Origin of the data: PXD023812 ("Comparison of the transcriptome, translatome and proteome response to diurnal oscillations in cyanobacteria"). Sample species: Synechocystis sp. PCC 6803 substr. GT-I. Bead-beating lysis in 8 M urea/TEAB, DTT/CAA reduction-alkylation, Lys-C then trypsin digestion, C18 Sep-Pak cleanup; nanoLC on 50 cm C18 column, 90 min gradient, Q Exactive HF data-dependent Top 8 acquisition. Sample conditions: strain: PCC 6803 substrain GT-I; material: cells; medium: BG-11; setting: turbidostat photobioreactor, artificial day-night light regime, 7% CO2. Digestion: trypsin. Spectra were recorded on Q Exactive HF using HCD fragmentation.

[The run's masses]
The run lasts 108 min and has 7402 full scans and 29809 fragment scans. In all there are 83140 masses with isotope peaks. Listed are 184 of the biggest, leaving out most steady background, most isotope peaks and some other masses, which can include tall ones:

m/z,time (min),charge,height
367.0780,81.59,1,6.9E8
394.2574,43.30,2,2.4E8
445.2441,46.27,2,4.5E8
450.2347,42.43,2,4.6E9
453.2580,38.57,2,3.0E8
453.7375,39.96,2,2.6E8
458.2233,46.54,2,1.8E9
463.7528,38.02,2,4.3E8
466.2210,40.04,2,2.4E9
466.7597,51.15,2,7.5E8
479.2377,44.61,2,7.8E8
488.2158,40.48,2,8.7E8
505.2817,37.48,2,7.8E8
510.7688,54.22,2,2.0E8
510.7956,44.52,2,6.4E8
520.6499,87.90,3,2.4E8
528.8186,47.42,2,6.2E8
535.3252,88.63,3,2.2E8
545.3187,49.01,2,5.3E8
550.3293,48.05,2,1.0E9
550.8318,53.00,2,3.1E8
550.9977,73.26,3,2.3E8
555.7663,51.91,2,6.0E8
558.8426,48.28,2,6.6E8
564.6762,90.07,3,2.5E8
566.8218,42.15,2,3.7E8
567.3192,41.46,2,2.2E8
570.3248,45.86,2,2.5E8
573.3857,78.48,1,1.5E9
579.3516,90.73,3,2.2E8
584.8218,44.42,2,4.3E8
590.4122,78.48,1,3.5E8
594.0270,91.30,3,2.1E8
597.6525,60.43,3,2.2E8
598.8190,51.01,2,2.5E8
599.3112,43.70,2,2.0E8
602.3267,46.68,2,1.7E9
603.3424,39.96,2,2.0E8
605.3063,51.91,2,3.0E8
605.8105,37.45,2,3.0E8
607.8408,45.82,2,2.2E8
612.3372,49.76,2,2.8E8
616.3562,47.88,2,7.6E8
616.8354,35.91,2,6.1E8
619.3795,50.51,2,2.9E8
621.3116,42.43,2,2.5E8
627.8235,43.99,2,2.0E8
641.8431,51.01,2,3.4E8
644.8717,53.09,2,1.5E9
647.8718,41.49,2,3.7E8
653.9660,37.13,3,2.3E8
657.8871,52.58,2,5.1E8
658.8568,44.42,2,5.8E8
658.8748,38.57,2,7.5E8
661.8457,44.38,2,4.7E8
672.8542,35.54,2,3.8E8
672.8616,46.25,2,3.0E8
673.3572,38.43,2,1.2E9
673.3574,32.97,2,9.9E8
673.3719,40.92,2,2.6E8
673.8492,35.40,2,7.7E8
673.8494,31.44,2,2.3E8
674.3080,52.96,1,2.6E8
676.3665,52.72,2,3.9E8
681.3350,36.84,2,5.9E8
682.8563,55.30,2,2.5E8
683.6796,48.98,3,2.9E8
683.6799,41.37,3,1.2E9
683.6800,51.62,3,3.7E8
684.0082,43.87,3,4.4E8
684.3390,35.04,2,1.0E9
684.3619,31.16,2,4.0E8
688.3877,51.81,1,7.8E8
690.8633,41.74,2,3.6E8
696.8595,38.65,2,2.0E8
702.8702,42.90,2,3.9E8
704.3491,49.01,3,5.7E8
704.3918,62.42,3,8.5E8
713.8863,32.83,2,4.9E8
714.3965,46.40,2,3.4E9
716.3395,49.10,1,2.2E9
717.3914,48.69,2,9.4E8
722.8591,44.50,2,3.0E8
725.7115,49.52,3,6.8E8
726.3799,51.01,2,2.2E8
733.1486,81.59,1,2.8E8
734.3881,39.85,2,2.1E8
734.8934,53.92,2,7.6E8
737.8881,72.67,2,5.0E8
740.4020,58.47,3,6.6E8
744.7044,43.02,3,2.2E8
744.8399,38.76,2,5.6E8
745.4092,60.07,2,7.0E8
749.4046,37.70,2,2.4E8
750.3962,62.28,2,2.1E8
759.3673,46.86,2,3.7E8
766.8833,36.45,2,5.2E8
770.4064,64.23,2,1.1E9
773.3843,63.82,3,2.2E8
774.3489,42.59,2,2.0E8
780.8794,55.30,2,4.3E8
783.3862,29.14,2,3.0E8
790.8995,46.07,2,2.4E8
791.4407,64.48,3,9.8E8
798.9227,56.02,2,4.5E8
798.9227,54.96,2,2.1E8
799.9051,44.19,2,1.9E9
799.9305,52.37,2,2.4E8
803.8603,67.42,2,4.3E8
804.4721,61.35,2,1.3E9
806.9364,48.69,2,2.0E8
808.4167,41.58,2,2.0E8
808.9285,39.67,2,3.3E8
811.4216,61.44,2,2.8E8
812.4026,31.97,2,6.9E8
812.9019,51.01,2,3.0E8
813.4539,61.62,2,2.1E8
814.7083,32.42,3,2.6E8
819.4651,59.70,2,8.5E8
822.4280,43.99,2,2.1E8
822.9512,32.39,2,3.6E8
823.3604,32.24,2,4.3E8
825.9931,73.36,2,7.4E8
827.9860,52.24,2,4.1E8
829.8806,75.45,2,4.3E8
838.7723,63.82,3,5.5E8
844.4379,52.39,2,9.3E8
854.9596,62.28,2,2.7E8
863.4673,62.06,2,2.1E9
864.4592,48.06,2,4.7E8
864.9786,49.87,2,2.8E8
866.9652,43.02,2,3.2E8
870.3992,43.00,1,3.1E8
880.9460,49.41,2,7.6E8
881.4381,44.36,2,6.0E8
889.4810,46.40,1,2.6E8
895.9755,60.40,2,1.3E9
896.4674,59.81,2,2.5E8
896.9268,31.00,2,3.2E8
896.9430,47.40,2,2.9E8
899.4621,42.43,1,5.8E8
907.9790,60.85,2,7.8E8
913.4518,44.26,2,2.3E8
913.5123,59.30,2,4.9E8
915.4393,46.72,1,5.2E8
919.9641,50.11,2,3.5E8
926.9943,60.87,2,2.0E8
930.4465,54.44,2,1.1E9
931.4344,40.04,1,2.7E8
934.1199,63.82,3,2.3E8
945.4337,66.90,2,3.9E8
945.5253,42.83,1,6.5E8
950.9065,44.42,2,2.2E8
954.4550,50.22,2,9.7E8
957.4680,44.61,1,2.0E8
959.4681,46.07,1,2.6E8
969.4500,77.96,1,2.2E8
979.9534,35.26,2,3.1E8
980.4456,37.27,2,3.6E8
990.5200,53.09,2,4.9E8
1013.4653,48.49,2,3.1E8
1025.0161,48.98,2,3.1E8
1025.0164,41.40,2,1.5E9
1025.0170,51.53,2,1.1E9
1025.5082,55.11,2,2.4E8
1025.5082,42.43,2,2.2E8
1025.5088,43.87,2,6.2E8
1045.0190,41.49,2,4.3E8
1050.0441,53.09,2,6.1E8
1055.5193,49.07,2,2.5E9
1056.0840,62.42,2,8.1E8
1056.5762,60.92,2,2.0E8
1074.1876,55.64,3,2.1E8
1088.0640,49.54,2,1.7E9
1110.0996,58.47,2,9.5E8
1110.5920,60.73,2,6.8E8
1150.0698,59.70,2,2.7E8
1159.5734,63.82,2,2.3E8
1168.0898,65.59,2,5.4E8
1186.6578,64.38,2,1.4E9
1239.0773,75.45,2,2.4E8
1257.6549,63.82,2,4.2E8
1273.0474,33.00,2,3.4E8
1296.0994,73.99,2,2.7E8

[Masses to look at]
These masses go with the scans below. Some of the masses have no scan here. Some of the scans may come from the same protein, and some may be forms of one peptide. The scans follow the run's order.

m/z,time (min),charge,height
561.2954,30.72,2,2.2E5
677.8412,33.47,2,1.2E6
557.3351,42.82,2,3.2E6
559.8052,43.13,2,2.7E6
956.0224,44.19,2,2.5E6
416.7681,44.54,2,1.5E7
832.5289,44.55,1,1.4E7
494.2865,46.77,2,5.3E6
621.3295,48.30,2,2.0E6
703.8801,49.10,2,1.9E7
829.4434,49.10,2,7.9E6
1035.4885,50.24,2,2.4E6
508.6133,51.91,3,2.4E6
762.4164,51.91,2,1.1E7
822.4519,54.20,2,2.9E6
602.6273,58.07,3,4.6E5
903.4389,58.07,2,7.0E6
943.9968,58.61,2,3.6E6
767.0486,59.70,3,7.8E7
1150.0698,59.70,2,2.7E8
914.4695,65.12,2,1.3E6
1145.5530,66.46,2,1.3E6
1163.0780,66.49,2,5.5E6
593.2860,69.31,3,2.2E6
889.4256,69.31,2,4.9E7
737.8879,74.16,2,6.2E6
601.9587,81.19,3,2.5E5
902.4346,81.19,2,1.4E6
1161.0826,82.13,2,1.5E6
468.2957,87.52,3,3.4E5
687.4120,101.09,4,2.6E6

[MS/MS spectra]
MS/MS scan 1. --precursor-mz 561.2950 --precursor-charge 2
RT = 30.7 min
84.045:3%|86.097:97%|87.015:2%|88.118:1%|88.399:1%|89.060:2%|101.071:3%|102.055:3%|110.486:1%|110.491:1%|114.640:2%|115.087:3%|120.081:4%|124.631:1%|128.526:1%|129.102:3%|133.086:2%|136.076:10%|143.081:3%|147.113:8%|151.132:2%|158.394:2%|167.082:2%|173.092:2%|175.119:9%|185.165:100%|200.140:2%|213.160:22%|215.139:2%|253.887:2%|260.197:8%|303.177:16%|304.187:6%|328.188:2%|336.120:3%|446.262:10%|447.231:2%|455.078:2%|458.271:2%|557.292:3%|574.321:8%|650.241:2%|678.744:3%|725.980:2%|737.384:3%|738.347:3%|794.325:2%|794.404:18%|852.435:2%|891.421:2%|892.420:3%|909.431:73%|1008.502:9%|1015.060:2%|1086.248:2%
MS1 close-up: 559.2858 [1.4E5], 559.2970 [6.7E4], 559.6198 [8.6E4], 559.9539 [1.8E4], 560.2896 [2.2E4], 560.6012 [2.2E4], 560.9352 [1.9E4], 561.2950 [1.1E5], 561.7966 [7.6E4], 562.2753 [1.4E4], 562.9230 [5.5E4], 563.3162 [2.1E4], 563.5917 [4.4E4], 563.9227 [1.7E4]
Peptide: LVDGYQGELK
Confidence: 99%
Also possible: none close
Marked peaks:
- y1, 147.113
- y2, 260.197
- y4, 446.262
- y5, 574.321
- y6, 737.384
- y7, 794.404
- y8, 909.431
- y9, 1008.502
- b2, 213.160
- b3, 328.188
- y1-18, 129.102
- y5-17, 557.292
- y8-18, 891.421
- a2, 185.165
- int. DGY, 336.120
- immonium E-18, 84.045
- immonium L/I, 86.097
- immonium Q, 101.071
- immonium E, 102.055
- immonium Y, 136.076
- y8-18 iso1, 892.420

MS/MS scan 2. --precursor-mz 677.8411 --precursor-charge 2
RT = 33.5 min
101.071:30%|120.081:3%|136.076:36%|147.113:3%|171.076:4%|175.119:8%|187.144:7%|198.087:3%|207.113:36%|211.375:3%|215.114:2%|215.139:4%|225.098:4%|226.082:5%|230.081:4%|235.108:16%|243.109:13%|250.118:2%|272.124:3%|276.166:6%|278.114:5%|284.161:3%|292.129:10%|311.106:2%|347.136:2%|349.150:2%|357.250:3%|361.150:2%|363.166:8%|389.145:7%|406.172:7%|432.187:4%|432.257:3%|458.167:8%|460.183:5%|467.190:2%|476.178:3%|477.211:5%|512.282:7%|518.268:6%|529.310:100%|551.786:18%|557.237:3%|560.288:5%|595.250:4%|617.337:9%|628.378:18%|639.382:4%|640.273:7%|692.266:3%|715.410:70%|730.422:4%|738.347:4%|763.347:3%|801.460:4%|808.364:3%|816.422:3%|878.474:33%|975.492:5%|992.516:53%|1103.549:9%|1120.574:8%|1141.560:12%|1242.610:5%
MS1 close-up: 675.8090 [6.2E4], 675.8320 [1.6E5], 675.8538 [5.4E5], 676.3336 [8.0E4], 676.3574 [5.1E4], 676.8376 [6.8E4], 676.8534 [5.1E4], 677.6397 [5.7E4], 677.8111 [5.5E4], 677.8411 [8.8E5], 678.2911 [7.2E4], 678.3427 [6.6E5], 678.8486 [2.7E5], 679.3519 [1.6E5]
Peptide: AYQNYSVPGVTR
Confidence: 99%
Also possible: none close
Marked peaks:
- y1, 175.119
- y2, 276.166
- y4, 432.257
- y5, 529.310
- y6, 628.378
- y7, 715.410
- y8, 878.474
- y9, 992.516
- y10, 1120.574
- b2, 235.108
- b3, 363.166
- b4, 477.211
- b5, 640.273
- y5-17, 512.282
- y9-17, 975.492
- y10-17, 1103.549
- y10-18^2, 551.786
- b4-17, 460.183
- b7-18, 808.364
- a2, 207.113
- int. QN-28, 215.114
- int. QN, 243.109
- int. NY-28, 250.118
- int. NY, 278.114
- int. SVP, 284.161
- int. YQ, 292.129
- int. YQN, 406.172
- immonium Q, 101.071
- immonium Y, 136.076

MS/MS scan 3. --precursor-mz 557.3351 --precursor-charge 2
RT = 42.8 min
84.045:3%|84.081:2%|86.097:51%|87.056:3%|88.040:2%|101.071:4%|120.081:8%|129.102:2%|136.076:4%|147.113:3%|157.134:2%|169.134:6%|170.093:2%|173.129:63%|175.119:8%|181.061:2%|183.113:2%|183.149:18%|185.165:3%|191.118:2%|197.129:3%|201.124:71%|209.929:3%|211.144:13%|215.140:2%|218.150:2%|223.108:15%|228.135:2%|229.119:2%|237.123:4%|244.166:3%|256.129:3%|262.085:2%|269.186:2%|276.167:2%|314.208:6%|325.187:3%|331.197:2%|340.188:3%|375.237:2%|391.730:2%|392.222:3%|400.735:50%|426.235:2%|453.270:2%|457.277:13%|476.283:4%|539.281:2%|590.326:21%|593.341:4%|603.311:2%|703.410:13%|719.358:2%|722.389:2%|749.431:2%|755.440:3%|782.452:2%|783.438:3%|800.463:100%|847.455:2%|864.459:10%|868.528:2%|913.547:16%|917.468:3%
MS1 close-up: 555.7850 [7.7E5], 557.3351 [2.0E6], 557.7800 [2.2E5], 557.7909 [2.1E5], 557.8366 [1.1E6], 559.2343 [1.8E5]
Peptide: SILPLNTVTR
Confidence: 99%
Also possible: none close
Marked peaks:
- y1, 175.119
- y2, 276.167
- y3, 375.237
- y4, 476.283
- y5, 590.326
- y6, 703.410
- y7, 800.463
- y7^2, 400.735
- y8, 913.547
- y8^2, 457.277
- b2, 201.124
- b3, 314.208
- y7-18, 782.452
- y7-17, 783.438
- y7-18^2, 391.730
- y7-17^2, 392.222
- b2-18, 183.113
- a2, 173.129
- int. LP-28, 183.149
- int. LP, 211.144
- int. LN, 228.135
- int. PLN, 325.187
- int. PLNT, 426.235
- immonium L/I, 86.097
- immonium N, 87.056

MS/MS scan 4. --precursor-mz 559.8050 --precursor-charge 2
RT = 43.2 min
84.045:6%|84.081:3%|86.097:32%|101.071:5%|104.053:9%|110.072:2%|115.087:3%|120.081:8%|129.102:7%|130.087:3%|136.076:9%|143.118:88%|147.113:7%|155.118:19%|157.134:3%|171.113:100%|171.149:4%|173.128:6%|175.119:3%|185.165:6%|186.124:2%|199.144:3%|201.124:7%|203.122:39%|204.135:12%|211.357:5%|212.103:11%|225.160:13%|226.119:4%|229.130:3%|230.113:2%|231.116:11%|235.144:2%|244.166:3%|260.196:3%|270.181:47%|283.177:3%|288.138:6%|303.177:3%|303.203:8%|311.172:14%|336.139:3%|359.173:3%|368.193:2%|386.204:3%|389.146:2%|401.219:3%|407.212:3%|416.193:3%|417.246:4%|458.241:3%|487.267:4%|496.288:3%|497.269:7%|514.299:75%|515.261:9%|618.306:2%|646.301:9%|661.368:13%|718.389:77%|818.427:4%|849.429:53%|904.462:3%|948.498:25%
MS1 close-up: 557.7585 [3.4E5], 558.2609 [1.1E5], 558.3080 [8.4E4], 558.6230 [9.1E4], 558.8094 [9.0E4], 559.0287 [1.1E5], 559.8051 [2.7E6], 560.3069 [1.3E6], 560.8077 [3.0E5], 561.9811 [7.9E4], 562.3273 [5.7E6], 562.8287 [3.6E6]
Peptide: AVVMGFPNVGK
Confidence: 99%
Also possible: none close
Marked peaks:
- y1, 147.113
- y2, 204.135
- y3, 303.203
- y4, 417.246
- y5, 514.299
- y6, 661.368
- y7, 718.389
- y8, 849.429
- y9, 948.498
- b2, 171.113
- b3, 270.181
- b4, 401.219
- b5, 458.241
- y1-18, 129.102
- y1-17, 130.087
- y2-18, 186.124
- y5-17, 497.269
- a2, 143.118
- int. VV-28, 171.149
- int. VV, 199.144
- int. VM-28, 203.122
- int. PN, 212.103
- int. VM, 231.116
- int. VMG, 288.138
- int. PNV, 311.172
- int. MGF, 336.139
- int. FPN, 359.173
- int. PNVG, 368.193
- int. GFPN, 416.193
- immonium K-17, 84.081
- immonium M, 104.053
- immonium F, 120.081

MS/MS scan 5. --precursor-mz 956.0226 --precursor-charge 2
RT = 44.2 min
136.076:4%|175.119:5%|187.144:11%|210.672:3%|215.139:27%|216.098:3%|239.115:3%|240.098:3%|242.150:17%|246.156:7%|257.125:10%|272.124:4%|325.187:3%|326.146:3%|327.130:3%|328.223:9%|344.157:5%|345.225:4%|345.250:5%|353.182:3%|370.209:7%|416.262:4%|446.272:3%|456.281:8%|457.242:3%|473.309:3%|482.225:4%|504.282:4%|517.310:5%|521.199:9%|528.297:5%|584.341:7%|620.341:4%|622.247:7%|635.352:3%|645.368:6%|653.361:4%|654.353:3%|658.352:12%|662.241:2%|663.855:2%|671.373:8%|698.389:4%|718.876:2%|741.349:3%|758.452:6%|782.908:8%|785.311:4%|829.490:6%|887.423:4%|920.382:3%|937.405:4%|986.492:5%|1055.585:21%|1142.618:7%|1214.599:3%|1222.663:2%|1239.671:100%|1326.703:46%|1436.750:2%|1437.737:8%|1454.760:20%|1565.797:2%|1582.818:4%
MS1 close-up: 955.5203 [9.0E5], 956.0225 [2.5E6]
Peptide: TLLQQSPSPEALQTAVAR with an M+1 precursor
Confidence: 99%
Also possible: none close
Marked peaks:
- y1, 175.119
- y2, 246.156
- y3, 345.225
- y4, 416.262
- y5, 517.310
- y6, 645.368
- y7, 758.452
- y8, 829.490
- y10, 1055.585
- y10^2, 528.297
- y11, 1142.618
- y12, 1239.671
- y12^2, 620.341
- y13, 1326.703
- y13^2, 663.855
- y14, 1454.760
- y15, 1582.818
- b2, 215.139
- b3, 328.223
- b4, 456.281
- b5, 584.341
- b6, 671.373
- y14-18, 1436.750
- y14-17, 1437.737
- y14-18^2, 718.876
- y15-18^2, 782.908
- b6-18, 653.361
- a2, 187.144
- int. QS, 216.098
- int. LQ, 242.150
- int. QQ, 257.125
- int. SPS, 272.124
- int. QQS-18, 326.146
- int. QQS, 344.157
- int. LQQ, 370.209
- int. LQQS, 457.242
- int. PSPEA, 482.225

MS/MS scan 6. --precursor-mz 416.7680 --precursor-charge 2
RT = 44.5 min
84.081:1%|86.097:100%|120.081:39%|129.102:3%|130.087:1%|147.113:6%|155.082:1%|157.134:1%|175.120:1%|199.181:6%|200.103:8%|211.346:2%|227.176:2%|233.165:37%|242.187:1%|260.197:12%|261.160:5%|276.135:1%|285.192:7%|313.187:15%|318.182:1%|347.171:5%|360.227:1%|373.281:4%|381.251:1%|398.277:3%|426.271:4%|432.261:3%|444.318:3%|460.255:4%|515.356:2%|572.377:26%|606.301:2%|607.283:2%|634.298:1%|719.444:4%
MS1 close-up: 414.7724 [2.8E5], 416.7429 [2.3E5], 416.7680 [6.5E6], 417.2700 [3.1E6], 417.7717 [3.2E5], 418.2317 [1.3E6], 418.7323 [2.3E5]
Peptide: LFGAAILK
Confidence: 99%
Also possible: none close
Marked peaks:
- y1, 147.113
- y2, 260.197
- y3, 373.281
- y4, 444.318
- y5, 515.356
- y6, 572.377
- y7, 719.444
- y7^2, 360.227
- b2, 261.160
- b3, 318.182
- b5, 460.255
- y1-18, 129.102
- y1-17, 130.087
- y2-18, 242.187
- a2, 233.165
- a5, 432.261
- int. IL-28, 199.181
- int. GAA, 200.103
- int. IL, 227.176
- int. FGA, 276.135
- int. GAAI, 313.187
- int. FGAA, 347.171
- immonium K-17, 84.081
- immonium L/I, 86.097
- immonium F, 120.081

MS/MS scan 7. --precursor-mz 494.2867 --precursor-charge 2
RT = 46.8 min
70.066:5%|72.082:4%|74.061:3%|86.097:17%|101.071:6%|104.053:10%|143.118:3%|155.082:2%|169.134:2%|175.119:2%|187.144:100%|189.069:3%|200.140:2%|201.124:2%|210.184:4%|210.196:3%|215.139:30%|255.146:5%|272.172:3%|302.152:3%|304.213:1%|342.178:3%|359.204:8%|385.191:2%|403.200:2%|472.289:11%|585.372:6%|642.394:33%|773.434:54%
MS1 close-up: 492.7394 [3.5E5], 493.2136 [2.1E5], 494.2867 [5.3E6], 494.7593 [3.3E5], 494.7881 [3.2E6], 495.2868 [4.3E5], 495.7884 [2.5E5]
Peptide: TIMGLLSPR
Confidence: 99%
Also possible: none close
Marked peaks:
- y1, 175.119
- y2, 272.172
- y3, 359.204
- y4, 472.289
- y5, 585.372
- y6, 642.394
- y7, 773.434
- b2, 215.139
- b4, 403.200
- y2-17, 255.146
- y3-17, 342.178
- b4-18, 385.191
- a1, 74.061
- a2, 187.144
- int. MG, 189.069
- int. LS, 201.124
- int. IMG, 302.152
- immonium P, 70.066
- immonium L/I, 86.097
- immonium M, 104.053

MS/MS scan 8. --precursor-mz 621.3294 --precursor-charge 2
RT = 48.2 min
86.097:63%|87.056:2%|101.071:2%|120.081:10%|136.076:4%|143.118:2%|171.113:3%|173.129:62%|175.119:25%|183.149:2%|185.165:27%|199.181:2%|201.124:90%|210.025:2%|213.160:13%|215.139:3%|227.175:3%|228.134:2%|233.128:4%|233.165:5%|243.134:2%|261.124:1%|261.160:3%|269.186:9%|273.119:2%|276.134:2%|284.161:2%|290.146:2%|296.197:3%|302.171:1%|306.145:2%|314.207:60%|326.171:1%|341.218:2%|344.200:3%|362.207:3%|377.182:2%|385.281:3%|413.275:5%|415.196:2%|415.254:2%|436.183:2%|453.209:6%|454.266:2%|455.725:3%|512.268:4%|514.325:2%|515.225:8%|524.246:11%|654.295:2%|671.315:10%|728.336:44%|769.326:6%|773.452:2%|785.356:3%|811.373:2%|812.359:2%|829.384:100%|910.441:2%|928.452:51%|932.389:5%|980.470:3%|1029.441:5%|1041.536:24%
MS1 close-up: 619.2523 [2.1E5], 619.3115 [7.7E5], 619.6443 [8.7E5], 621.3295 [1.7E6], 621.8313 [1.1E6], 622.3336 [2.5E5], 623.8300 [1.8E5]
Peptide: SLLVTGFAYDR
Confidence: 99%
Also possible: none close
Marked peaks:
- y1, 175.119
- y2, 290.146
- y3, 453.209
- y4, 524.246
- y5, 671.315
- y6, 728.336
- y7, 829.384
- y7^2, 415.196
- y8, 928.452
- y9, 1041.536
- b2, 201.124
- b3, 314.207
- b4, 413.275
- b5, 514.325
- y2-17, 273.119
- y3-17, 436.183
- y5-17, 654.295
- y7-18, 811.373
- y7-17, 812.359
- y8-18, 910.441
- y8-18^2, 455.725
- y9-18^2, 512.268
- b3-18, 296.197
- a2, 173.129
- a4, 385.281
- int. LV-28, 185.165
- int. LL-28, 199.181
- int. LV, 213.160
- int. LL, 227.175
- int. GFA, 276.134
- int. TGF, 306.145
- int. TGFA, 377.182
- immonium L/I, 86.097
- immonium F, 120.081
- immonium Y, 136.076

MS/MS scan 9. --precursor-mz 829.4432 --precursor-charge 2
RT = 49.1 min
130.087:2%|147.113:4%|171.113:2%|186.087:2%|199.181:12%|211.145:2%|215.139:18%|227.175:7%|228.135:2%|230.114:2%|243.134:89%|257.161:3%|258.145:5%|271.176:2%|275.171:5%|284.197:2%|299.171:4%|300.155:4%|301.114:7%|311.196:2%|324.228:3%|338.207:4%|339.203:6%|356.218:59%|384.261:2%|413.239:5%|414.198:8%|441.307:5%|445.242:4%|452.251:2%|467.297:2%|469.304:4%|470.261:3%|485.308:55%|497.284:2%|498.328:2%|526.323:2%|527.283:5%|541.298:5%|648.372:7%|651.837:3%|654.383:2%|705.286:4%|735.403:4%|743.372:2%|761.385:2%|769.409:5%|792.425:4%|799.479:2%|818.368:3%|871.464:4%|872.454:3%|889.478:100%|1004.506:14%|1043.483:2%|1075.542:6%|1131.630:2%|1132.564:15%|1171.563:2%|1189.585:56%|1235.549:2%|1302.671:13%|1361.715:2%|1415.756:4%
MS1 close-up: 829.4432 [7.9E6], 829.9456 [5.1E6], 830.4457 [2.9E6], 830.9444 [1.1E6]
Peptide: LELLGGADPGSYPLQK
Confidence: 99%
Also possible: none close
Marked peaks:
- y1, 147.113
- y2, 275.171
- y4, 485.308
- y5, 648.372
- y6, 735.403
- y7, 792.425
- y8, 889.478
- y8^2, 445.242
- y9, 1004.506
- y10, 1075.542
- y11, 1132.564
- y12, 1189.585
- y13, 1302.671
- y13^2, 651.837
- y14, 1415.756
- b2, 243.134
- b3, 356.218
- b4, 469.304
- b5, 526.323
- b7, 654.383
- b8, 769.409
- y1-17, 130.087
- y2-18, 257.161
- y2-17, 258.145
- y4-18, 467.297
- y8-18, 871.464
- y8-17, 872.454
- b3-18, 338.207
- a2, 215.139
- a4, 441.307
- a5, 498.328
- int. LG, 171.113
- int. GGA, 186.087
- int. LL-28, 199.181
- int. PL, 211.145
- int. LL, 227.175
- int. LGG, 228.135
- int. LLG, 284.197
- int. LGGA, 299.171
- int. GGAD, 301.114
- int. PLQ, 339.203
- int. ELLG, 413.239

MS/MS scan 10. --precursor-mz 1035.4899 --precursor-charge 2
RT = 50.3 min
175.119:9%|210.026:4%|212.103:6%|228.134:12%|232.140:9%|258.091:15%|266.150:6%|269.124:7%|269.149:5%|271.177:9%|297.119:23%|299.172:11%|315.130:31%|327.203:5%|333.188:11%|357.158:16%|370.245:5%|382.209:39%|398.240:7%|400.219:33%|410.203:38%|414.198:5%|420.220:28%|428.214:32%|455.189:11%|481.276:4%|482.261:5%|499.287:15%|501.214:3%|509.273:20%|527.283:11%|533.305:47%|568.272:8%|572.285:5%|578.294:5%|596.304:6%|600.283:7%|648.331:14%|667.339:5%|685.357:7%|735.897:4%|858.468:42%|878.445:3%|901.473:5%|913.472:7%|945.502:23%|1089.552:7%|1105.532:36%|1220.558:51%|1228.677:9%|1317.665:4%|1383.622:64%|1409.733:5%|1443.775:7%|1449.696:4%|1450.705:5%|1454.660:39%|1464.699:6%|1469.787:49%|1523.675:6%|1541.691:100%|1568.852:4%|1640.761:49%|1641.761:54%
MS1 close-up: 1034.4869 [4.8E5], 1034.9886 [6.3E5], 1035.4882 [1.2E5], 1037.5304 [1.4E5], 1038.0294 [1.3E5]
Peptide: EAGGIVSAYDC[+57.0215]SPLDLSTGR with an M+2 precursor
Confidence: 99%
Also possible: none close
Marked peaks:
- y1, 175.119
- y2, 232.140
- y3, 333.188
- y4, 420.220
- y5, 533.305
- y6, 648.331
- y8, 858.468
- y9, 945.502
- y10, 1105.532
- y11, 1220.558
- y12, 1383.622
- y13, 1454.660
- y14, 1541.691
- y15, 1640.761
- b4, 315.130
- b5, 428.214
- b6, 527.283
- b8, 685.357
- y14-18, 1523.675
- b4-18, 297.119
- b5-18, 410.203
- b6-18, 509.273
- b7-18, 596.304
- b8-18, 667.339
- a5, 400.219
- a6, 499.287
- int. GGI, 228.134
- int. AGGI, 299.172
- int. GGIV, 327.203
- y15 iso1, 1641.761

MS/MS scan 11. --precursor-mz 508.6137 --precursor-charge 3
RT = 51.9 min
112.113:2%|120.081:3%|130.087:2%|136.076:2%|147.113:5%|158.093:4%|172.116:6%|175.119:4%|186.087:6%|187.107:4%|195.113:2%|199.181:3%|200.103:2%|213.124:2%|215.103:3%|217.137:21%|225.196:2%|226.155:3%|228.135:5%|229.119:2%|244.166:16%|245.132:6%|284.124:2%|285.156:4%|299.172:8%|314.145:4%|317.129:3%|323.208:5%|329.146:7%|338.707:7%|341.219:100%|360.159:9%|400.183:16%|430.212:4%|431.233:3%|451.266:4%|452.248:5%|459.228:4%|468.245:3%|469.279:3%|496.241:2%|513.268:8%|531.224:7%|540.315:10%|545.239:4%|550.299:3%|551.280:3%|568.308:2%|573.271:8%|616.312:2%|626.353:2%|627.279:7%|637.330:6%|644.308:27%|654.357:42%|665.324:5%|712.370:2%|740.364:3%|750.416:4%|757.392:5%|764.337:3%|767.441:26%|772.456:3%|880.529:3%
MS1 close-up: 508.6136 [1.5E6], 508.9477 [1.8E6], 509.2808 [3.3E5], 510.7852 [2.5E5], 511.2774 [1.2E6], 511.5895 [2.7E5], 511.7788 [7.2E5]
Peptide: MIDVNALINAQPPK
Confidence: 99%
Also possible: none close
Marked peaks:
- y1, 147.113
- y2, 244.166
- y3, 341.219
- y4, 469.279
- y5, 540.315
- y6, 654.357
- y7, 767.441
- y8, 880.529
- b2, 245.132
- b3, 360.159
- b4, 459.228
- b5, 573.271
- b6, 644.308
- b7, 757.392
- y1-17, 130.087
- y2-18, 226.155
- y3-18, 323.208
- y4-18, 451.266
- y4-17, 452.248
- y6-17, 637.330
- y7-17, 750.416
- b6-17, 627.279
- b7-17, 740.364
- a2, 217.137
- a4, 431.233
- a6, 616.312
- int. NA-28, 158.093
- int. NA, 186.087
- int. DV-28, 187.107
- int. PP, 195.113
- int. AQ, 200.103
- int. DV, 215.103
- int. IN, 228.135
- int. ID, 229.119
- int. VNA, 285.156
- int. NAL, 299.172
- int. NAQ, 314.145
- int. DVN, 329.146
- int. DVNA, 400.183

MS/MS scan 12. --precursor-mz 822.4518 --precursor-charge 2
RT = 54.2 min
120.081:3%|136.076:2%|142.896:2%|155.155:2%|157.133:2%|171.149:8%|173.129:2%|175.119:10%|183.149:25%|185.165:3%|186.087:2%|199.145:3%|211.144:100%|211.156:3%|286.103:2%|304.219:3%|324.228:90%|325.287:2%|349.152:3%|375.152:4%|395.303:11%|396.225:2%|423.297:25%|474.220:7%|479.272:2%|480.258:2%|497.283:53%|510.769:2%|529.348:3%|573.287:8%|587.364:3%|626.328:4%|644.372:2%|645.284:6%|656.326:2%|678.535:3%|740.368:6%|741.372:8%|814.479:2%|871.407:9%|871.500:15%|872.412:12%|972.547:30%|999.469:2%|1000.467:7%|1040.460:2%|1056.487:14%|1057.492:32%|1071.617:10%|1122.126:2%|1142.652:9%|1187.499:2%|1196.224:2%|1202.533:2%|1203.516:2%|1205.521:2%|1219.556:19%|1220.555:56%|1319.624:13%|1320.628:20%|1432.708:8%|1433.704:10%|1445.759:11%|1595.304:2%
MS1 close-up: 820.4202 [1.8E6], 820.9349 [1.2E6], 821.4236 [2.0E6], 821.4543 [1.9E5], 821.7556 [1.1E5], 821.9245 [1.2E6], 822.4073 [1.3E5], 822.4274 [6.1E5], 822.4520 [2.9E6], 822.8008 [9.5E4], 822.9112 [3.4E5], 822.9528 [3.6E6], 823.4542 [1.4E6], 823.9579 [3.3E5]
Peptide: VVSSEAVTGAVDQLLR
Confidence: 99%
Also possible: none close
Marked peaks:
- y1, 175.119
- y4, 529.348
- y5, 644.372
- y7, 814.479
- y8, 871.500
- y9, 972.547
- y10, 1071.617
- y11, 1142.652
- y14, 1445.759
- b2, 199.145
- b6, 573.287
- a2, 171.149

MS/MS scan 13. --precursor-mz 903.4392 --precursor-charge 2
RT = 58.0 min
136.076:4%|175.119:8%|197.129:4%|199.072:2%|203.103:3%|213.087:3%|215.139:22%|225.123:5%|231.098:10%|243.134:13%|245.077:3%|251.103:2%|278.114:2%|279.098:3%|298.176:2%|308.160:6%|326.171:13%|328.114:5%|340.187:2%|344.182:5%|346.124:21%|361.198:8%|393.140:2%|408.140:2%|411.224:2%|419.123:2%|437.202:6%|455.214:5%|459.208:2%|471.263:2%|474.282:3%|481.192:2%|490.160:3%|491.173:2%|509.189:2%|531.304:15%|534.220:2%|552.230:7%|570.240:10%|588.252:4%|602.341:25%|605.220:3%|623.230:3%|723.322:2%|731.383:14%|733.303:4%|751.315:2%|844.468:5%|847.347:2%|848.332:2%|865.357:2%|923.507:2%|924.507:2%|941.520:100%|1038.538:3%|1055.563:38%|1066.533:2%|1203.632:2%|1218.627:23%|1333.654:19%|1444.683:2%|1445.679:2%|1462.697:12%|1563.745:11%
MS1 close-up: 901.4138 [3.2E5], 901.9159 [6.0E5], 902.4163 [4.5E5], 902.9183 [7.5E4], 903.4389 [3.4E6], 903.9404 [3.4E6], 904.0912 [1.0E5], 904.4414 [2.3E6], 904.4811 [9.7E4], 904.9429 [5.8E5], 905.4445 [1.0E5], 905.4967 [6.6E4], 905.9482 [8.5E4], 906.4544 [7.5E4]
Peptide: ELTEDYNPLEAGLWR
Confidence: 99%
Also possible: none close
Marked peaks:
- y1, 175.119
- y2, 361.198
- y3, 474.282
- y4, 531.304
- y5, 602.341
- y6, 731.383
- y7, 844.468
- y8, 941.520
- y8^2, 471.263
- y9, 1055.563
- y10, 1218.627
- y11, 1333.654
- y12, 1462.697
- y13, 1563.745
- b2, 243.134
- b3, 344.182
- b5, 588.252
- b6, 751.315
- b7, 865.357
- b13, 1445.679
- y8-18, 923.507
- y9-17, 1038.538
- y12-18, 1444.683
- b2-18, 225.123
- b3-18, 326.171
- b4-18, 455.214
- b5-18, 570.240
- b6-18, 733.303
- b7-18, 847.347
- b7-17, 848.332
- a2, 215.139
- a6, 723.322
- int. TE-28, 203.103
- int. TE-18, 213.087
- int. TE, 231.098
- int. ED, 245.077
- int. DY-28, 251.103
- int. YN, 278.114
- int. DY, 279.098
- int. TED-18, 328.114
- int. PLE, 340.187
- int. TED, 346.124
- int. DYN, 393.140
- int. EDY, 408.140
- int. PLEA, 411.224
- int. LTED, 459.208
- int. TEDY, 509.189
- immonium Y, 136.076
- y8-18 iso1, 924.507

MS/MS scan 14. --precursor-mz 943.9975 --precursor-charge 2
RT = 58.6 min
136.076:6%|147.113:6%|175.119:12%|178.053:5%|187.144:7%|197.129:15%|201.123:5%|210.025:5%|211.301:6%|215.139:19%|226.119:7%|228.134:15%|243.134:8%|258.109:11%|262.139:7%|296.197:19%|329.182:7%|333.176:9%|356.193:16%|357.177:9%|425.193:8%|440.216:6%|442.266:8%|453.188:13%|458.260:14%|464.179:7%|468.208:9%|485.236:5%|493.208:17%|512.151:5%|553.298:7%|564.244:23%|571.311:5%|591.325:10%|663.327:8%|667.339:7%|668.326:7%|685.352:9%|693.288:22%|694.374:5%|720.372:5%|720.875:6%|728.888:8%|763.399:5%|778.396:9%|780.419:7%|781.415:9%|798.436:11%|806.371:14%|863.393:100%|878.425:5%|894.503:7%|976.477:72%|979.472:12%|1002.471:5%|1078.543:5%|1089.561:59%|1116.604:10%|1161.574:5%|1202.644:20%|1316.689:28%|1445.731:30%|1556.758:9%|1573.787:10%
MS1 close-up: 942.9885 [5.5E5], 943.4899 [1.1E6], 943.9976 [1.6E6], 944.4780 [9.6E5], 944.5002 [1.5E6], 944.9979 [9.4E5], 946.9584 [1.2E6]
Peptide: LTVQENLLLGLEAC[+57.0215]ADK
Confidence: 99%
Also possible: none close
Marked peaks:
- y1, 147.113
- y2, 262.139
- y3, 333.176
- y4, 493.208
- y5, 564.244
- y6, 693.288
- y7, 806.371
- y8, 863.393
- y9, 976.477
- y10, 1089.561
- y11, 1202.644
- y12, 1316.689
- y13, 1445.731
- y14, 1573.787
- b2, 215.139
- b4, 442.266
- b5, 571.311
- b6, 685.352
- b7, 798.436
- y14-17, 1556.758
- y14-18^2, 778.396
- b2-18, 197.129
- b3-18, 296.197
- b5-18, 553.298
- b6-18, 667.339
- b6-17, 668.326
- b7-18, 780.419
- b7-17, 781.415
- a2, 187.144
- int. TV, 201.123
- int. VQ, 228.134
- int. LE, 243.134
- int. QE, 258.109
- int. TVQ, 329.182
- int. VQE, 357.177
- int. QENL, 485.236

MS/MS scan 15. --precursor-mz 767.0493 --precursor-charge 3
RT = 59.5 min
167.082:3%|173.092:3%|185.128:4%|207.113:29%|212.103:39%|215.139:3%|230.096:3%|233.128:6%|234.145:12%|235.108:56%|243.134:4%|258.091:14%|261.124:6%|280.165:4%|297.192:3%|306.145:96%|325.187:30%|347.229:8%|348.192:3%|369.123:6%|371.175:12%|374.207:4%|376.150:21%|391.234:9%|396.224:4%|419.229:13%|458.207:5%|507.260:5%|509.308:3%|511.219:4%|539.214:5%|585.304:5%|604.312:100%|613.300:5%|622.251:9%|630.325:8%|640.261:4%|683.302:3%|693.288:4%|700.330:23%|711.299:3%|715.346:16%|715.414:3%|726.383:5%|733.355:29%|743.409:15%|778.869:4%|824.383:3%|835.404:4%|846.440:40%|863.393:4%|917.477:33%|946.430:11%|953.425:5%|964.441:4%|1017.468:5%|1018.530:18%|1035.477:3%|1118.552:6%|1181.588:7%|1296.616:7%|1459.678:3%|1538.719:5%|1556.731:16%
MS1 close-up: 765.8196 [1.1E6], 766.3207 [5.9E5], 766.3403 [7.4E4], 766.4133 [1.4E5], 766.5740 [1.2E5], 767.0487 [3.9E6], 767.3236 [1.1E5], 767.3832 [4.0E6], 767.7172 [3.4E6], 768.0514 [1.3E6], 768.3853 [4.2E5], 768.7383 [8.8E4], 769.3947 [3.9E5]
Peptide: AYALPNLPYDYTALEPC[+57.0215]ISK
Confidence: 99%
Also possible: none close
Marked peaks:
- y2, 234.145
- y3, 347.229
- y4, 507.260
- y5, 604.312
- y6, 733.355
- y7, 846.440
- y8, 917.477
- y9, 1018.530
- y10, 1181.588
- y11, 1296.616
- y12, 1459.678
- y13, 1556.731
- y13^2, 778.869
- y14^2, 835.404
- b2, 235.108
- b3, 306.145
- b4, 419.229
- b6, 630.325
- b7, 743.409
- b10, 1118.552
- y6-18, 715.346
- y13-18, 1538.719
- b6-17, 613.300
- b7-17, 726.383
- a2, 207.113
- a4, 391.234
- a7, 715.414
- int. TA, 173.092
- int. AL, 185.128
- int. PN, 212.103
- int. LE-28, 215.139
- int. PC[+57.0215]-28, 230.096
- int. PY-28, 233.128
- int. LE, 243.134
- int. PC[+57.0215], 258.091
- int. PY, 261.124
- int. LPN, 325.187
- int. YAL, 348.192
- int. PC[+57.0215]I, 371.175
- int. LPY, 374.207
- int. PYD, 376.150
- int. ALPN, 396.224
- int. PC[+57.0215]IS, 458.207
- int. PYDY, 539.214
- int. PNLPY, 585.304
- int. PYDYT, 640.261
- int. PNLPYD, 700.330
- int. PYDYTA, 711.299

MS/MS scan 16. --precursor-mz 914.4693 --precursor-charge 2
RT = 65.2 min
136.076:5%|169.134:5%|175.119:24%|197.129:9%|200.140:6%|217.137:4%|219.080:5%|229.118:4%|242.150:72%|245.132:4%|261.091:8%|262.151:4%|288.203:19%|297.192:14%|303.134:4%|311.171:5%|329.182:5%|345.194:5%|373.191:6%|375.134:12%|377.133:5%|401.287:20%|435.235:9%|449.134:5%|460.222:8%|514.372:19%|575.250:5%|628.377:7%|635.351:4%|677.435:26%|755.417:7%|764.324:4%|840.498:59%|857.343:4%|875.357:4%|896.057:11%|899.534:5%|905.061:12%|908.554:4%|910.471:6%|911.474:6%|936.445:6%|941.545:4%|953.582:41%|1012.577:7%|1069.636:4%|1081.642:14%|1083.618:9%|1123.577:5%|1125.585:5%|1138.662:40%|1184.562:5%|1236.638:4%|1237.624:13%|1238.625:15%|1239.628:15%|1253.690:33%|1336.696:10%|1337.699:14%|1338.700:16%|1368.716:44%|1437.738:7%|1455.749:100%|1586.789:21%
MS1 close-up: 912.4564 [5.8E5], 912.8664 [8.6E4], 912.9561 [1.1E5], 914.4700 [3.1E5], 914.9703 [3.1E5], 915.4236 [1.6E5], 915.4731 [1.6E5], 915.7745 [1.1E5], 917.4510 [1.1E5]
Peptide: AGLMSDDGQIYYLLLR
Confidence: 99%
Also possible: none close
Marked peaks:
- y1, 175.119
- y2, 288.203
- y3, 401.287
- y4, 514.372
- y5, 677.435
- y6, 840.498
- y7, 953.582
- y8, 1081.642
- y9, 1138.662
- y10, 1253.690
- y11, 1368.716
- y12, 1455.749
- y13, 1586.789
- b3, 242.150
- b4, 373.191
- b5, 460.222
- b6, 575.250
- b9, 875.357
- y12-18, 1437.738
- b9-18, 857.343
- a4, 345.194
- int. LM-28, 217.137
- int. MS, 219.080
- int. LM, 245.132
- int. MSDD, 449.134
- immonium Y, 136.076

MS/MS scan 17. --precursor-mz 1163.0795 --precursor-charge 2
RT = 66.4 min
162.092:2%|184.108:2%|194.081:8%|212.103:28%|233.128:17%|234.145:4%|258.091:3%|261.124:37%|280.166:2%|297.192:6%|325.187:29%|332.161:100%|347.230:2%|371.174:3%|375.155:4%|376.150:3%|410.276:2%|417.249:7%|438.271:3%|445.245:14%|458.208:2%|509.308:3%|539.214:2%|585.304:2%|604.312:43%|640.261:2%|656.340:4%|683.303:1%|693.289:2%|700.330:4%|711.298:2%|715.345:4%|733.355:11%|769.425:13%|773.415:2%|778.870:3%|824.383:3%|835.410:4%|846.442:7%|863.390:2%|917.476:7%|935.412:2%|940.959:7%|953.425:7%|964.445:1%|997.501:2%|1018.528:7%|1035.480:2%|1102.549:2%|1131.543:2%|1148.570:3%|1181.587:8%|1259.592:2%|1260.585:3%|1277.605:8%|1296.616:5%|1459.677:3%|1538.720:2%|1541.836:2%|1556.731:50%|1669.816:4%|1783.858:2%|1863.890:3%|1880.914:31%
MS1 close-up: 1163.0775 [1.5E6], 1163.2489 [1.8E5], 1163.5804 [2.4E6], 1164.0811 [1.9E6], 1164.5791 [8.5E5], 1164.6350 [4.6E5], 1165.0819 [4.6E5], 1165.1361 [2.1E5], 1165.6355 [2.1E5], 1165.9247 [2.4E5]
Against scan 15, this peptide measures about 26.02 Da heavier. Shared peaks include that scan's y8, y9, y10, y11, y12, y13, y13^2 and y14^2. Moved by the same mass: scan 15's b2 to 261.124, b3 to 332.161, b4 to 445.245, b6 to 656.340, b7 to 769.425.
Peptide: [+26.0157]-AYALPNLPYDYTALEPC[+57.0215]ISK
Confidence: 90%
Also possible: none close
Marked peaks:
- y2, 234.145
- y3, 347.230
- y5, 604.312
- y6, 733.355
- y7, 846.442
- y8, 917.476
- y9, 1018.528
- y10, 1181.587
- y11, 1296.616
- y12, 1459.677
- y13, 1556.731
- y13^2, 778.870
- y14, 1669.816
- y14^2, 835.410
- y15, 1783.858
- y16, 1880.914
- y16^2, 940.959
- y17^2, 997.501
- b2, 261.124
- b3, 332.161
- b4, 445.245
- b6, 656.340
- b7, 769.425
- y6-18, 715.345
- y13-18, 1538.720
- y16-17, 1863.890
- a2, 233.128
- a4, 417.249
- int. PN-28, 184.108
- int. PN, 212.103
- int. PC[+57.0215], 258.091
- int. LPN, 325.187
- int. PC[+57.0215]I, 371.174
- int. PYD, 376.150
- int. LPNL, 438.271
- int. PC[+57.0215]IS, 458.208
- int. PYDY, 539.214
- int. PNLPY, 585.304
- int. PYDYT, 640.261
- int. PNLPYD, 700.330
- int. PYDYTA, 711.298

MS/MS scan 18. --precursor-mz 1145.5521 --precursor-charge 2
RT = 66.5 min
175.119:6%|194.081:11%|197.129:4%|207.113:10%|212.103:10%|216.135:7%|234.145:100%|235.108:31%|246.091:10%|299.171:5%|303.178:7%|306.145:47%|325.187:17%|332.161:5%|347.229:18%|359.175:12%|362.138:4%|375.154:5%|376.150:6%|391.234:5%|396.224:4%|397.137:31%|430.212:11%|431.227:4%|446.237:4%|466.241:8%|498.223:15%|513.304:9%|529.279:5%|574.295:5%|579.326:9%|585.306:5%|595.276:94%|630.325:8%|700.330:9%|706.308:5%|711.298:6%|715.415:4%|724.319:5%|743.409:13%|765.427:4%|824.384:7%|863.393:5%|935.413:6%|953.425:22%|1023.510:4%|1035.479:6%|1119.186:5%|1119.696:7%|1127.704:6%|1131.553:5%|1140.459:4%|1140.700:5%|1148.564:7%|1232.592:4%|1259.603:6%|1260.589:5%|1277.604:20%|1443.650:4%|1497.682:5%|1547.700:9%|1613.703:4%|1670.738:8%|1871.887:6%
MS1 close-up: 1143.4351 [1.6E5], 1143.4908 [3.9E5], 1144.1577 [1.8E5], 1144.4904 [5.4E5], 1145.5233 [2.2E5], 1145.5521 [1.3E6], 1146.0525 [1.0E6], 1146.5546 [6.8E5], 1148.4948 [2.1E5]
Relative to scan 15, this peptide measures about 9.04 Da lighter. Shared peaks include scan 15's b2, b3, b6, b7, y2 and y3. Moved by the same mass: scan 15's y4 to 498.223, y5 to 595.276, y6 to 724.319, y13 to 1547.700.
Peptide: AYALPNLPYDYTALEPC[+47.9847]ISK
Confidence: 90%
Also possible: none close
Marked peaks:
- y2, 234.145
- y3, 347.229
- y4, 498.223
- y5, 595.276
- y6, 724.319
- y13, 1547.700
- y16, 1871.887
- b2, 235.108
- b3, 306.145
- b6, 630.325
- b7, 743.409
- y2-18, 216.135
- y6-18, 706.308
- a2, 207.113
- a7, 715.415
- int. PN, 212.103
- int. LPN, 325.187
- int. PC[+47.9847]I, 362.138
- int. PYD, 376.150
- int. ALPN, 396.224
- int. PNLPY, 585.306
- int. PNLPYD, 700.330
- int. PYDYTA, 711.298

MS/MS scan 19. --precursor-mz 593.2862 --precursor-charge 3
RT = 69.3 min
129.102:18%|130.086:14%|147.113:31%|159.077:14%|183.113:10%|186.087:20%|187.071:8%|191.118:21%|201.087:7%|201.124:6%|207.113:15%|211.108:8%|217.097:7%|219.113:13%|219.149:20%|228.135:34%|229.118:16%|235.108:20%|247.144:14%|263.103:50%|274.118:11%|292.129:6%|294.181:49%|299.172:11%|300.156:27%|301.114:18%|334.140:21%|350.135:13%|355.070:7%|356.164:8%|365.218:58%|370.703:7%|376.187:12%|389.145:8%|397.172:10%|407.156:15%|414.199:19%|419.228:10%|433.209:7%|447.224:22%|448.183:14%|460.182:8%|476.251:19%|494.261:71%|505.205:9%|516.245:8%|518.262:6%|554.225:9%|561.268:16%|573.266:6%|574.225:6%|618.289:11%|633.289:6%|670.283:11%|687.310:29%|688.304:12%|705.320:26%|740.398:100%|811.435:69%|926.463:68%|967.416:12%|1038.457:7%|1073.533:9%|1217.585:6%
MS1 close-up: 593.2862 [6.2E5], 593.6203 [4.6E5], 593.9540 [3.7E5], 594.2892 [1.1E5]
Peptide: INADFGSFDAFVEAFK
Confidence: 99%
Also possible: none close
Marked peaks:
- y1, 147.113
- y2, 294.181
- y3, 365.218
- y3^2, 183.113
- y4, 494.261
- y6, 740.398
- y6^2, 370.703
- y7, 811.435
- y8, 926.463
- y9, 1073.533
- y11, 1217.585
- b2, 228.135
- b3, 299.172
- b4, 414.199
- b5, 561.268
- b6, 618.289
- b7, 705.320
- b9, 967.416
- b10, 1038.457
- y1-18, 129.102
- y1-17, 130.086
- y4-18, 476.251
- b2-17, 211.108
- b4-17, 397.172
- b7-18, 687.310
- int. AD-28, 159.077
- int. NA, 186.087
- int. AD, 187.071
- int. AF-28, 191.118
- int. EA, 201.087
- int. VE-28, 201.124
- int. SF-28, 207.113
- int. SF-18, 217.097
- int. AF, 219.113
- int. FV-28, 219.149
- int. VE, 229.118
- int. SF, 235.108
- int. FV, 247.144
- int. DF, 263.103
- int. FGS-18, 274.118
- int. FGS, 292.129
- int. VEA, 300.156
- int. NAD, 301.114
- int. ADF, 334.140
- int. SFD, 350.135
- int. FVE, 376.187
- int. DFGS, 407.156
- int. DAFV, 433.209
- int. AFVE, 447.224
- int. NADF, 448.183

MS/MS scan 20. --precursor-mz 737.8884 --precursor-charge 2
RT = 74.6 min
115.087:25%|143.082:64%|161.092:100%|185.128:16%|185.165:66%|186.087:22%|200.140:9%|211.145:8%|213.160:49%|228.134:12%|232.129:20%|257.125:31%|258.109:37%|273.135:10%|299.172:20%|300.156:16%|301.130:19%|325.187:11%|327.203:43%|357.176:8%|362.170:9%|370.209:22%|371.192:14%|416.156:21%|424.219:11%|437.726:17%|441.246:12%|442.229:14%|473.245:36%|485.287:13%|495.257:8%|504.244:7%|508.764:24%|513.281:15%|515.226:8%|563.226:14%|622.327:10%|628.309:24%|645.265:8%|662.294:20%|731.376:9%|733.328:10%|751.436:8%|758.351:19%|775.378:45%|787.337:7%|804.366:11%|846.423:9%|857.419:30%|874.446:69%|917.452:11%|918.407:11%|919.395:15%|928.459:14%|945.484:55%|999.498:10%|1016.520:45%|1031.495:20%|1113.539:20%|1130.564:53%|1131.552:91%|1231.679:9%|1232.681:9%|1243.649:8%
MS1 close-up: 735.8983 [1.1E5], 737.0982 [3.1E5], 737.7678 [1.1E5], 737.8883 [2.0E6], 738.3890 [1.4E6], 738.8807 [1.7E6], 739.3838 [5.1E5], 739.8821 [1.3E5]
Peptide: LVNWDFVAANLAAA
Confidence: 99%
Also possible: none close
Marked peaks:
- y2, 161.092
- y3, 232.129
- b2, 213.160
- b3, 327.203
- b4, 513.281
- b5, 628.309
- b6, 775.378
- b7, 874.446
- b8, 945.484
- b9, 1016.520
- b10, 1130.564
- b11, 1243.649
- y2-18, 143.082
- y5-17, 442.229
- y11-17, 1131.552
- b6-17, 758.351
- b7-17, 857.419
- b8-17, 928.459
- b9-17, 999.498
- b10-17, 1113.539
- a2, 185.165
- a4, 485.287
- int. LA, 185.128
- int. AN, 186.087
- int. NL-28, 200.140
- int. NL, 228.134
- int. AAN, 257.125
- int. NW-28, 273.135
- int. ANL, 299.172
- int. NW, 301.130
- int. DFV, 362.170
- int. AANL, 370.209
- int. NWD, 416.156
- int. VNWD, 515.226
- int. NWDF, 563.226

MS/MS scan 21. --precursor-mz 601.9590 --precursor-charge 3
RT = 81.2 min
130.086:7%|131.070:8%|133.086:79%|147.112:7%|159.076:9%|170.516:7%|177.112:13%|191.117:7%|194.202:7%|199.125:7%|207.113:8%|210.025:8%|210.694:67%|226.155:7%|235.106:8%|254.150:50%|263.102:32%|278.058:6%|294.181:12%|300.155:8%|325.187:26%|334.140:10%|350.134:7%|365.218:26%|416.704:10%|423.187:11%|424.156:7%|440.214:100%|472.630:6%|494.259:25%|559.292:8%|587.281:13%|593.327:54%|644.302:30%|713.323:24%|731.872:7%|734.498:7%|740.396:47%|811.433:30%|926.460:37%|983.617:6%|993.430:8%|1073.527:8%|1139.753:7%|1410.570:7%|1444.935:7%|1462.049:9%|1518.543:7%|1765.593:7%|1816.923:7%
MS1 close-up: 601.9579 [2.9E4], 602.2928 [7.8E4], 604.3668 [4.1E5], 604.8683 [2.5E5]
Against scan 19, the neutral mass is about 26.02 Da heavier. Recurring here: scan 19's y1, y2, y3, y4, y6, y7, y8 and y9. Moved by the same mass: scan 19's b2 to 254.150, b3 to 325.187, b4 to 440.214, b5 to 587.281, b6 to 644.302.
Peptide: [+26.0157]-INADFGSFDAFVEAFK
Confidence: 90%
Also possible: none close
Marked peaks:
- y1, 147.112
- y2, 294.181
- y3, 365.218
- y4, 494.259
- y5, 593.327
- y6, 740.396
- y7, 811.433
- y8, 926.460
- y9, 1073.527
- b2, 254.150
- b3, 325.187
- b4, 440.214
- b5, 587.281
- b6, 644.302
- b9, 993.430
- y1-17, 130.086
- b4-17, 423.187
- b7-18, 713.323
- a2, 226.155
- int. SF-28, 207.113
- int. SF, 235.106
- int. DF, 263.102
- int. VEA, 300.155
- int. ADF, 334.140
- int. SFD, 350.134

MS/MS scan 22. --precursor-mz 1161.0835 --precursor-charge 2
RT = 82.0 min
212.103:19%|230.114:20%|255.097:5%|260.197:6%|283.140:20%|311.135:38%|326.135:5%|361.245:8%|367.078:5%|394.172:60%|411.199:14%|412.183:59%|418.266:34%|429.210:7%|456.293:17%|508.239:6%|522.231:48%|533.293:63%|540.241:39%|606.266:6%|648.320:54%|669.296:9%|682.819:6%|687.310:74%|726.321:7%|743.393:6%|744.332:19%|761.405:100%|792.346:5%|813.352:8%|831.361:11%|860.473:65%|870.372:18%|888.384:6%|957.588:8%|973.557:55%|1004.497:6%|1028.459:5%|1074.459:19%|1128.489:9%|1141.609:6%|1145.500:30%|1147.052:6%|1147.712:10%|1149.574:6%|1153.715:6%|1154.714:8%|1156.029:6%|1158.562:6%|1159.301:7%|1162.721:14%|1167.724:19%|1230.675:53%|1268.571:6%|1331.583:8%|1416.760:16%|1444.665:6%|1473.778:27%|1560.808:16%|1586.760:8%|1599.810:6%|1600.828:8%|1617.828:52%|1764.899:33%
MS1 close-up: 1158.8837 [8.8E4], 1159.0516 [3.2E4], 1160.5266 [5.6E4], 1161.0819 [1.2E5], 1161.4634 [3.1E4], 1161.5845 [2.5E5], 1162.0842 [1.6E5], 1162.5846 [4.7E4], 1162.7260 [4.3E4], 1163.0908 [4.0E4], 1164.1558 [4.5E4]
Peptide: QAGATQFGSGWAWLVLDN[+0.9840]GTLK
Confidence: 99%
Also possible: none close
Marked peaks:
- y2, 260.197
- y3, 361.245
- y4, 418.266
- y5, 533.293
- y6, 648.320
- y7, 761.405
- y8, 860.473
- y9, 973.557
- y11, 1230.675
- y12, 1416.760
- y13, 1473.778
- y14, 1560.808
- y15, 1617.828
- y16, 1764.899
- b5, 429.210
- y7-18, 743.393
- y15-18, 1599.810
- b4-17, 311.135
- b5-18, 411.199
- b5-17, 412.183
- b6-17, 540.241
- b7-17, 687.310
- b8-17, 744.332
- b9-17, 831.361
- b10-17, 888.384
- b11-17, 1074.459
- b12-17, 1145.500
- b13-17, 1331.583
- b14-17, 1444.665
- int. TQ-18, 212.103
- int. TQ, 230.114

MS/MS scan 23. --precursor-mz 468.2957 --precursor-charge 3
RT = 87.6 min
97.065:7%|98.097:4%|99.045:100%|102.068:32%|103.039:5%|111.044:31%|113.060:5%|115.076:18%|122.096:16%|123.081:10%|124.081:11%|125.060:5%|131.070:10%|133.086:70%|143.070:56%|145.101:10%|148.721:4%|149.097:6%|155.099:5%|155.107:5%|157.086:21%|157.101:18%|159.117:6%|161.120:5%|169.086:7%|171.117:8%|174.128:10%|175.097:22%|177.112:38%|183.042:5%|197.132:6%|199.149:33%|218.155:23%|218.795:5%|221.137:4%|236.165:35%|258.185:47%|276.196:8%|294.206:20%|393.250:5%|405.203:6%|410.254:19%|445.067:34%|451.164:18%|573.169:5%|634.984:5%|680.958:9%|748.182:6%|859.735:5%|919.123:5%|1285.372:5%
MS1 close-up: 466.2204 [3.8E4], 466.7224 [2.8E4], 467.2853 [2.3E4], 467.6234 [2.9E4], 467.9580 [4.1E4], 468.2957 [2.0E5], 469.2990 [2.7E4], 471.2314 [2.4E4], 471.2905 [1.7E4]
Peptide: no reliable match

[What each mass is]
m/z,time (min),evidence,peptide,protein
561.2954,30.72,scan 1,LVDGYQGELK,Slr1161 protein (P74236)
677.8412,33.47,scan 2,AYQNYSVPGVTR,mltA
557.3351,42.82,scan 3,SILPLNTVTR,thyX
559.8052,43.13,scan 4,AVVMGFPNVGK,Ribosome biogenesis GTPase A (P73885)
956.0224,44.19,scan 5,TLLQQSPSPEALQTAVAR with an M+1 precursor,mltA
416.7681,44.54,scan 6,LFGAAILK,Slr1161 protein (P74236)
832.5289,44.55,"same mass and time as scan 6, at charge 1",LFGAAILK,Slr1161 protein (P74236)
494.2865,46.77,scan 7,TIMGLLSPR,braG or livF
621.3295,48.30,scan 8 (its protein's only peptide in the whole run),SLLVTGFAYDR,suhB (rests on one peptide)
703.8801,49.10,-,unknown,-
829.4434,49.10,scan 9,LELLGGADPGSYPLQK,asnS
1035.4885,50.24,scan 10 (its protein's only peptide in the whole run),EAGGIVSAYDC[+57.0215]SPLDLSTGR with an M+2 precursor,suhB (rests on one peptide)
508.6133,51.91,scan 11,MIDVNALINAQPPK,Slr0147 protein (P74446)
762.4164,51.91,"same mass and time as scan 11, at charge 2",MIDVNALINAQPPK,Slr0147 protein (P74446)
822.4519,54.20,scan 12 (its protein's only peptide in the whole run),VVSSEAVTGAVDQLLR,Sll1424 protein (P73944) (rests on one peptide)
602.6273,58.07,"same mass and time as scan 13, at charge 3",ELTEDYNPLEAGLWR,Slr0635 protein (Q55712)
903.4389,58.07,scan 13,ELTEDYNPLEAGLWR,Slr0635 protein (Q55712)
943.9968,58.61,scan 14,LTVQENLLLGLEAC[+57.0215]ADK,braG or livF
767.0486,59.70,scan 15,AYALPNLPYDYTALEPC[+57.0215]ISK,sodB
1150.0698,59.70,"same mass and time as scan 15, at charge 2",AYALPNLPYDYTALEPC[+57.0215]ISK,sodB
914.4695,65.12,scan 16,AGLMSDDGQIYYLLLR,mltA
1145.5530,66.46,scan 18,AYALPNLPYDYTALEPC[+47.9847]ISK,sodB
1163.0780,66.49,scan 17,[+26.0157]-AYALPNLPYDYTALEPC[+57.0215]ISK,sodB
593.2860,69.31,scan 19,INADFGSFDAFVEAFK,sodB
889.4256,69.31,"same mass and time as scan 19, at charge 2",INADFGSFDAFVEAFK,sodB
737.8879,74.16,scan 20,LVNWDFVAANLAAA,sodB
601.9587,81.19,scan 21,[+26.0157]-INADFGSFDAFVEAFK,sodB
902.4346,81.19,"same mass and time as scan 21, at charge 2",[+26.0157]-INADFGSFDAFVEAFK,sodB
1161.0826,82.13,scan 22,QAGATQFGSGWAWLVLDN[+0.9840]GTLK,sodB
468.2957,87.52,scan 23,unknown,-
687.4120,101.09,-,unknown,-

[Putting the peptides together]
- Scans 1 and 6: 2 peptides of Slr1161 protein (slr1161, P74236). These scans cover residues 34-41 and 157-166 of its 199 residues.
- Scans 2, 5 and 16: 3 peptides of peptidoglycan lytic exotransglycosylase (mltA, Q55666). These scans cover residues 79-90, 102-119 and 368-383 of its 383 residues.
- Scans 7 and 14: 2 peptides of High-affinity branched-chain amino acid transport ATP-binding protein (braG or livF, Q55753). These scans cover residues 62-70 and 107-123 of its 249 residues.
- Scans 8 and 10: 2 peptides of Inositol-1-monophosphatase (suhB, P74158). These scans cover residues 163-173 and 234-253 of its 287 residues.
- Scans 15, 17, 18, 19, 20, 21 and 22: 4 peptides of Superoxide dismutase [Fe] (sodB, P77968). These scans cover residues 2-21, 102-139 and 186-199 of its 199 residues.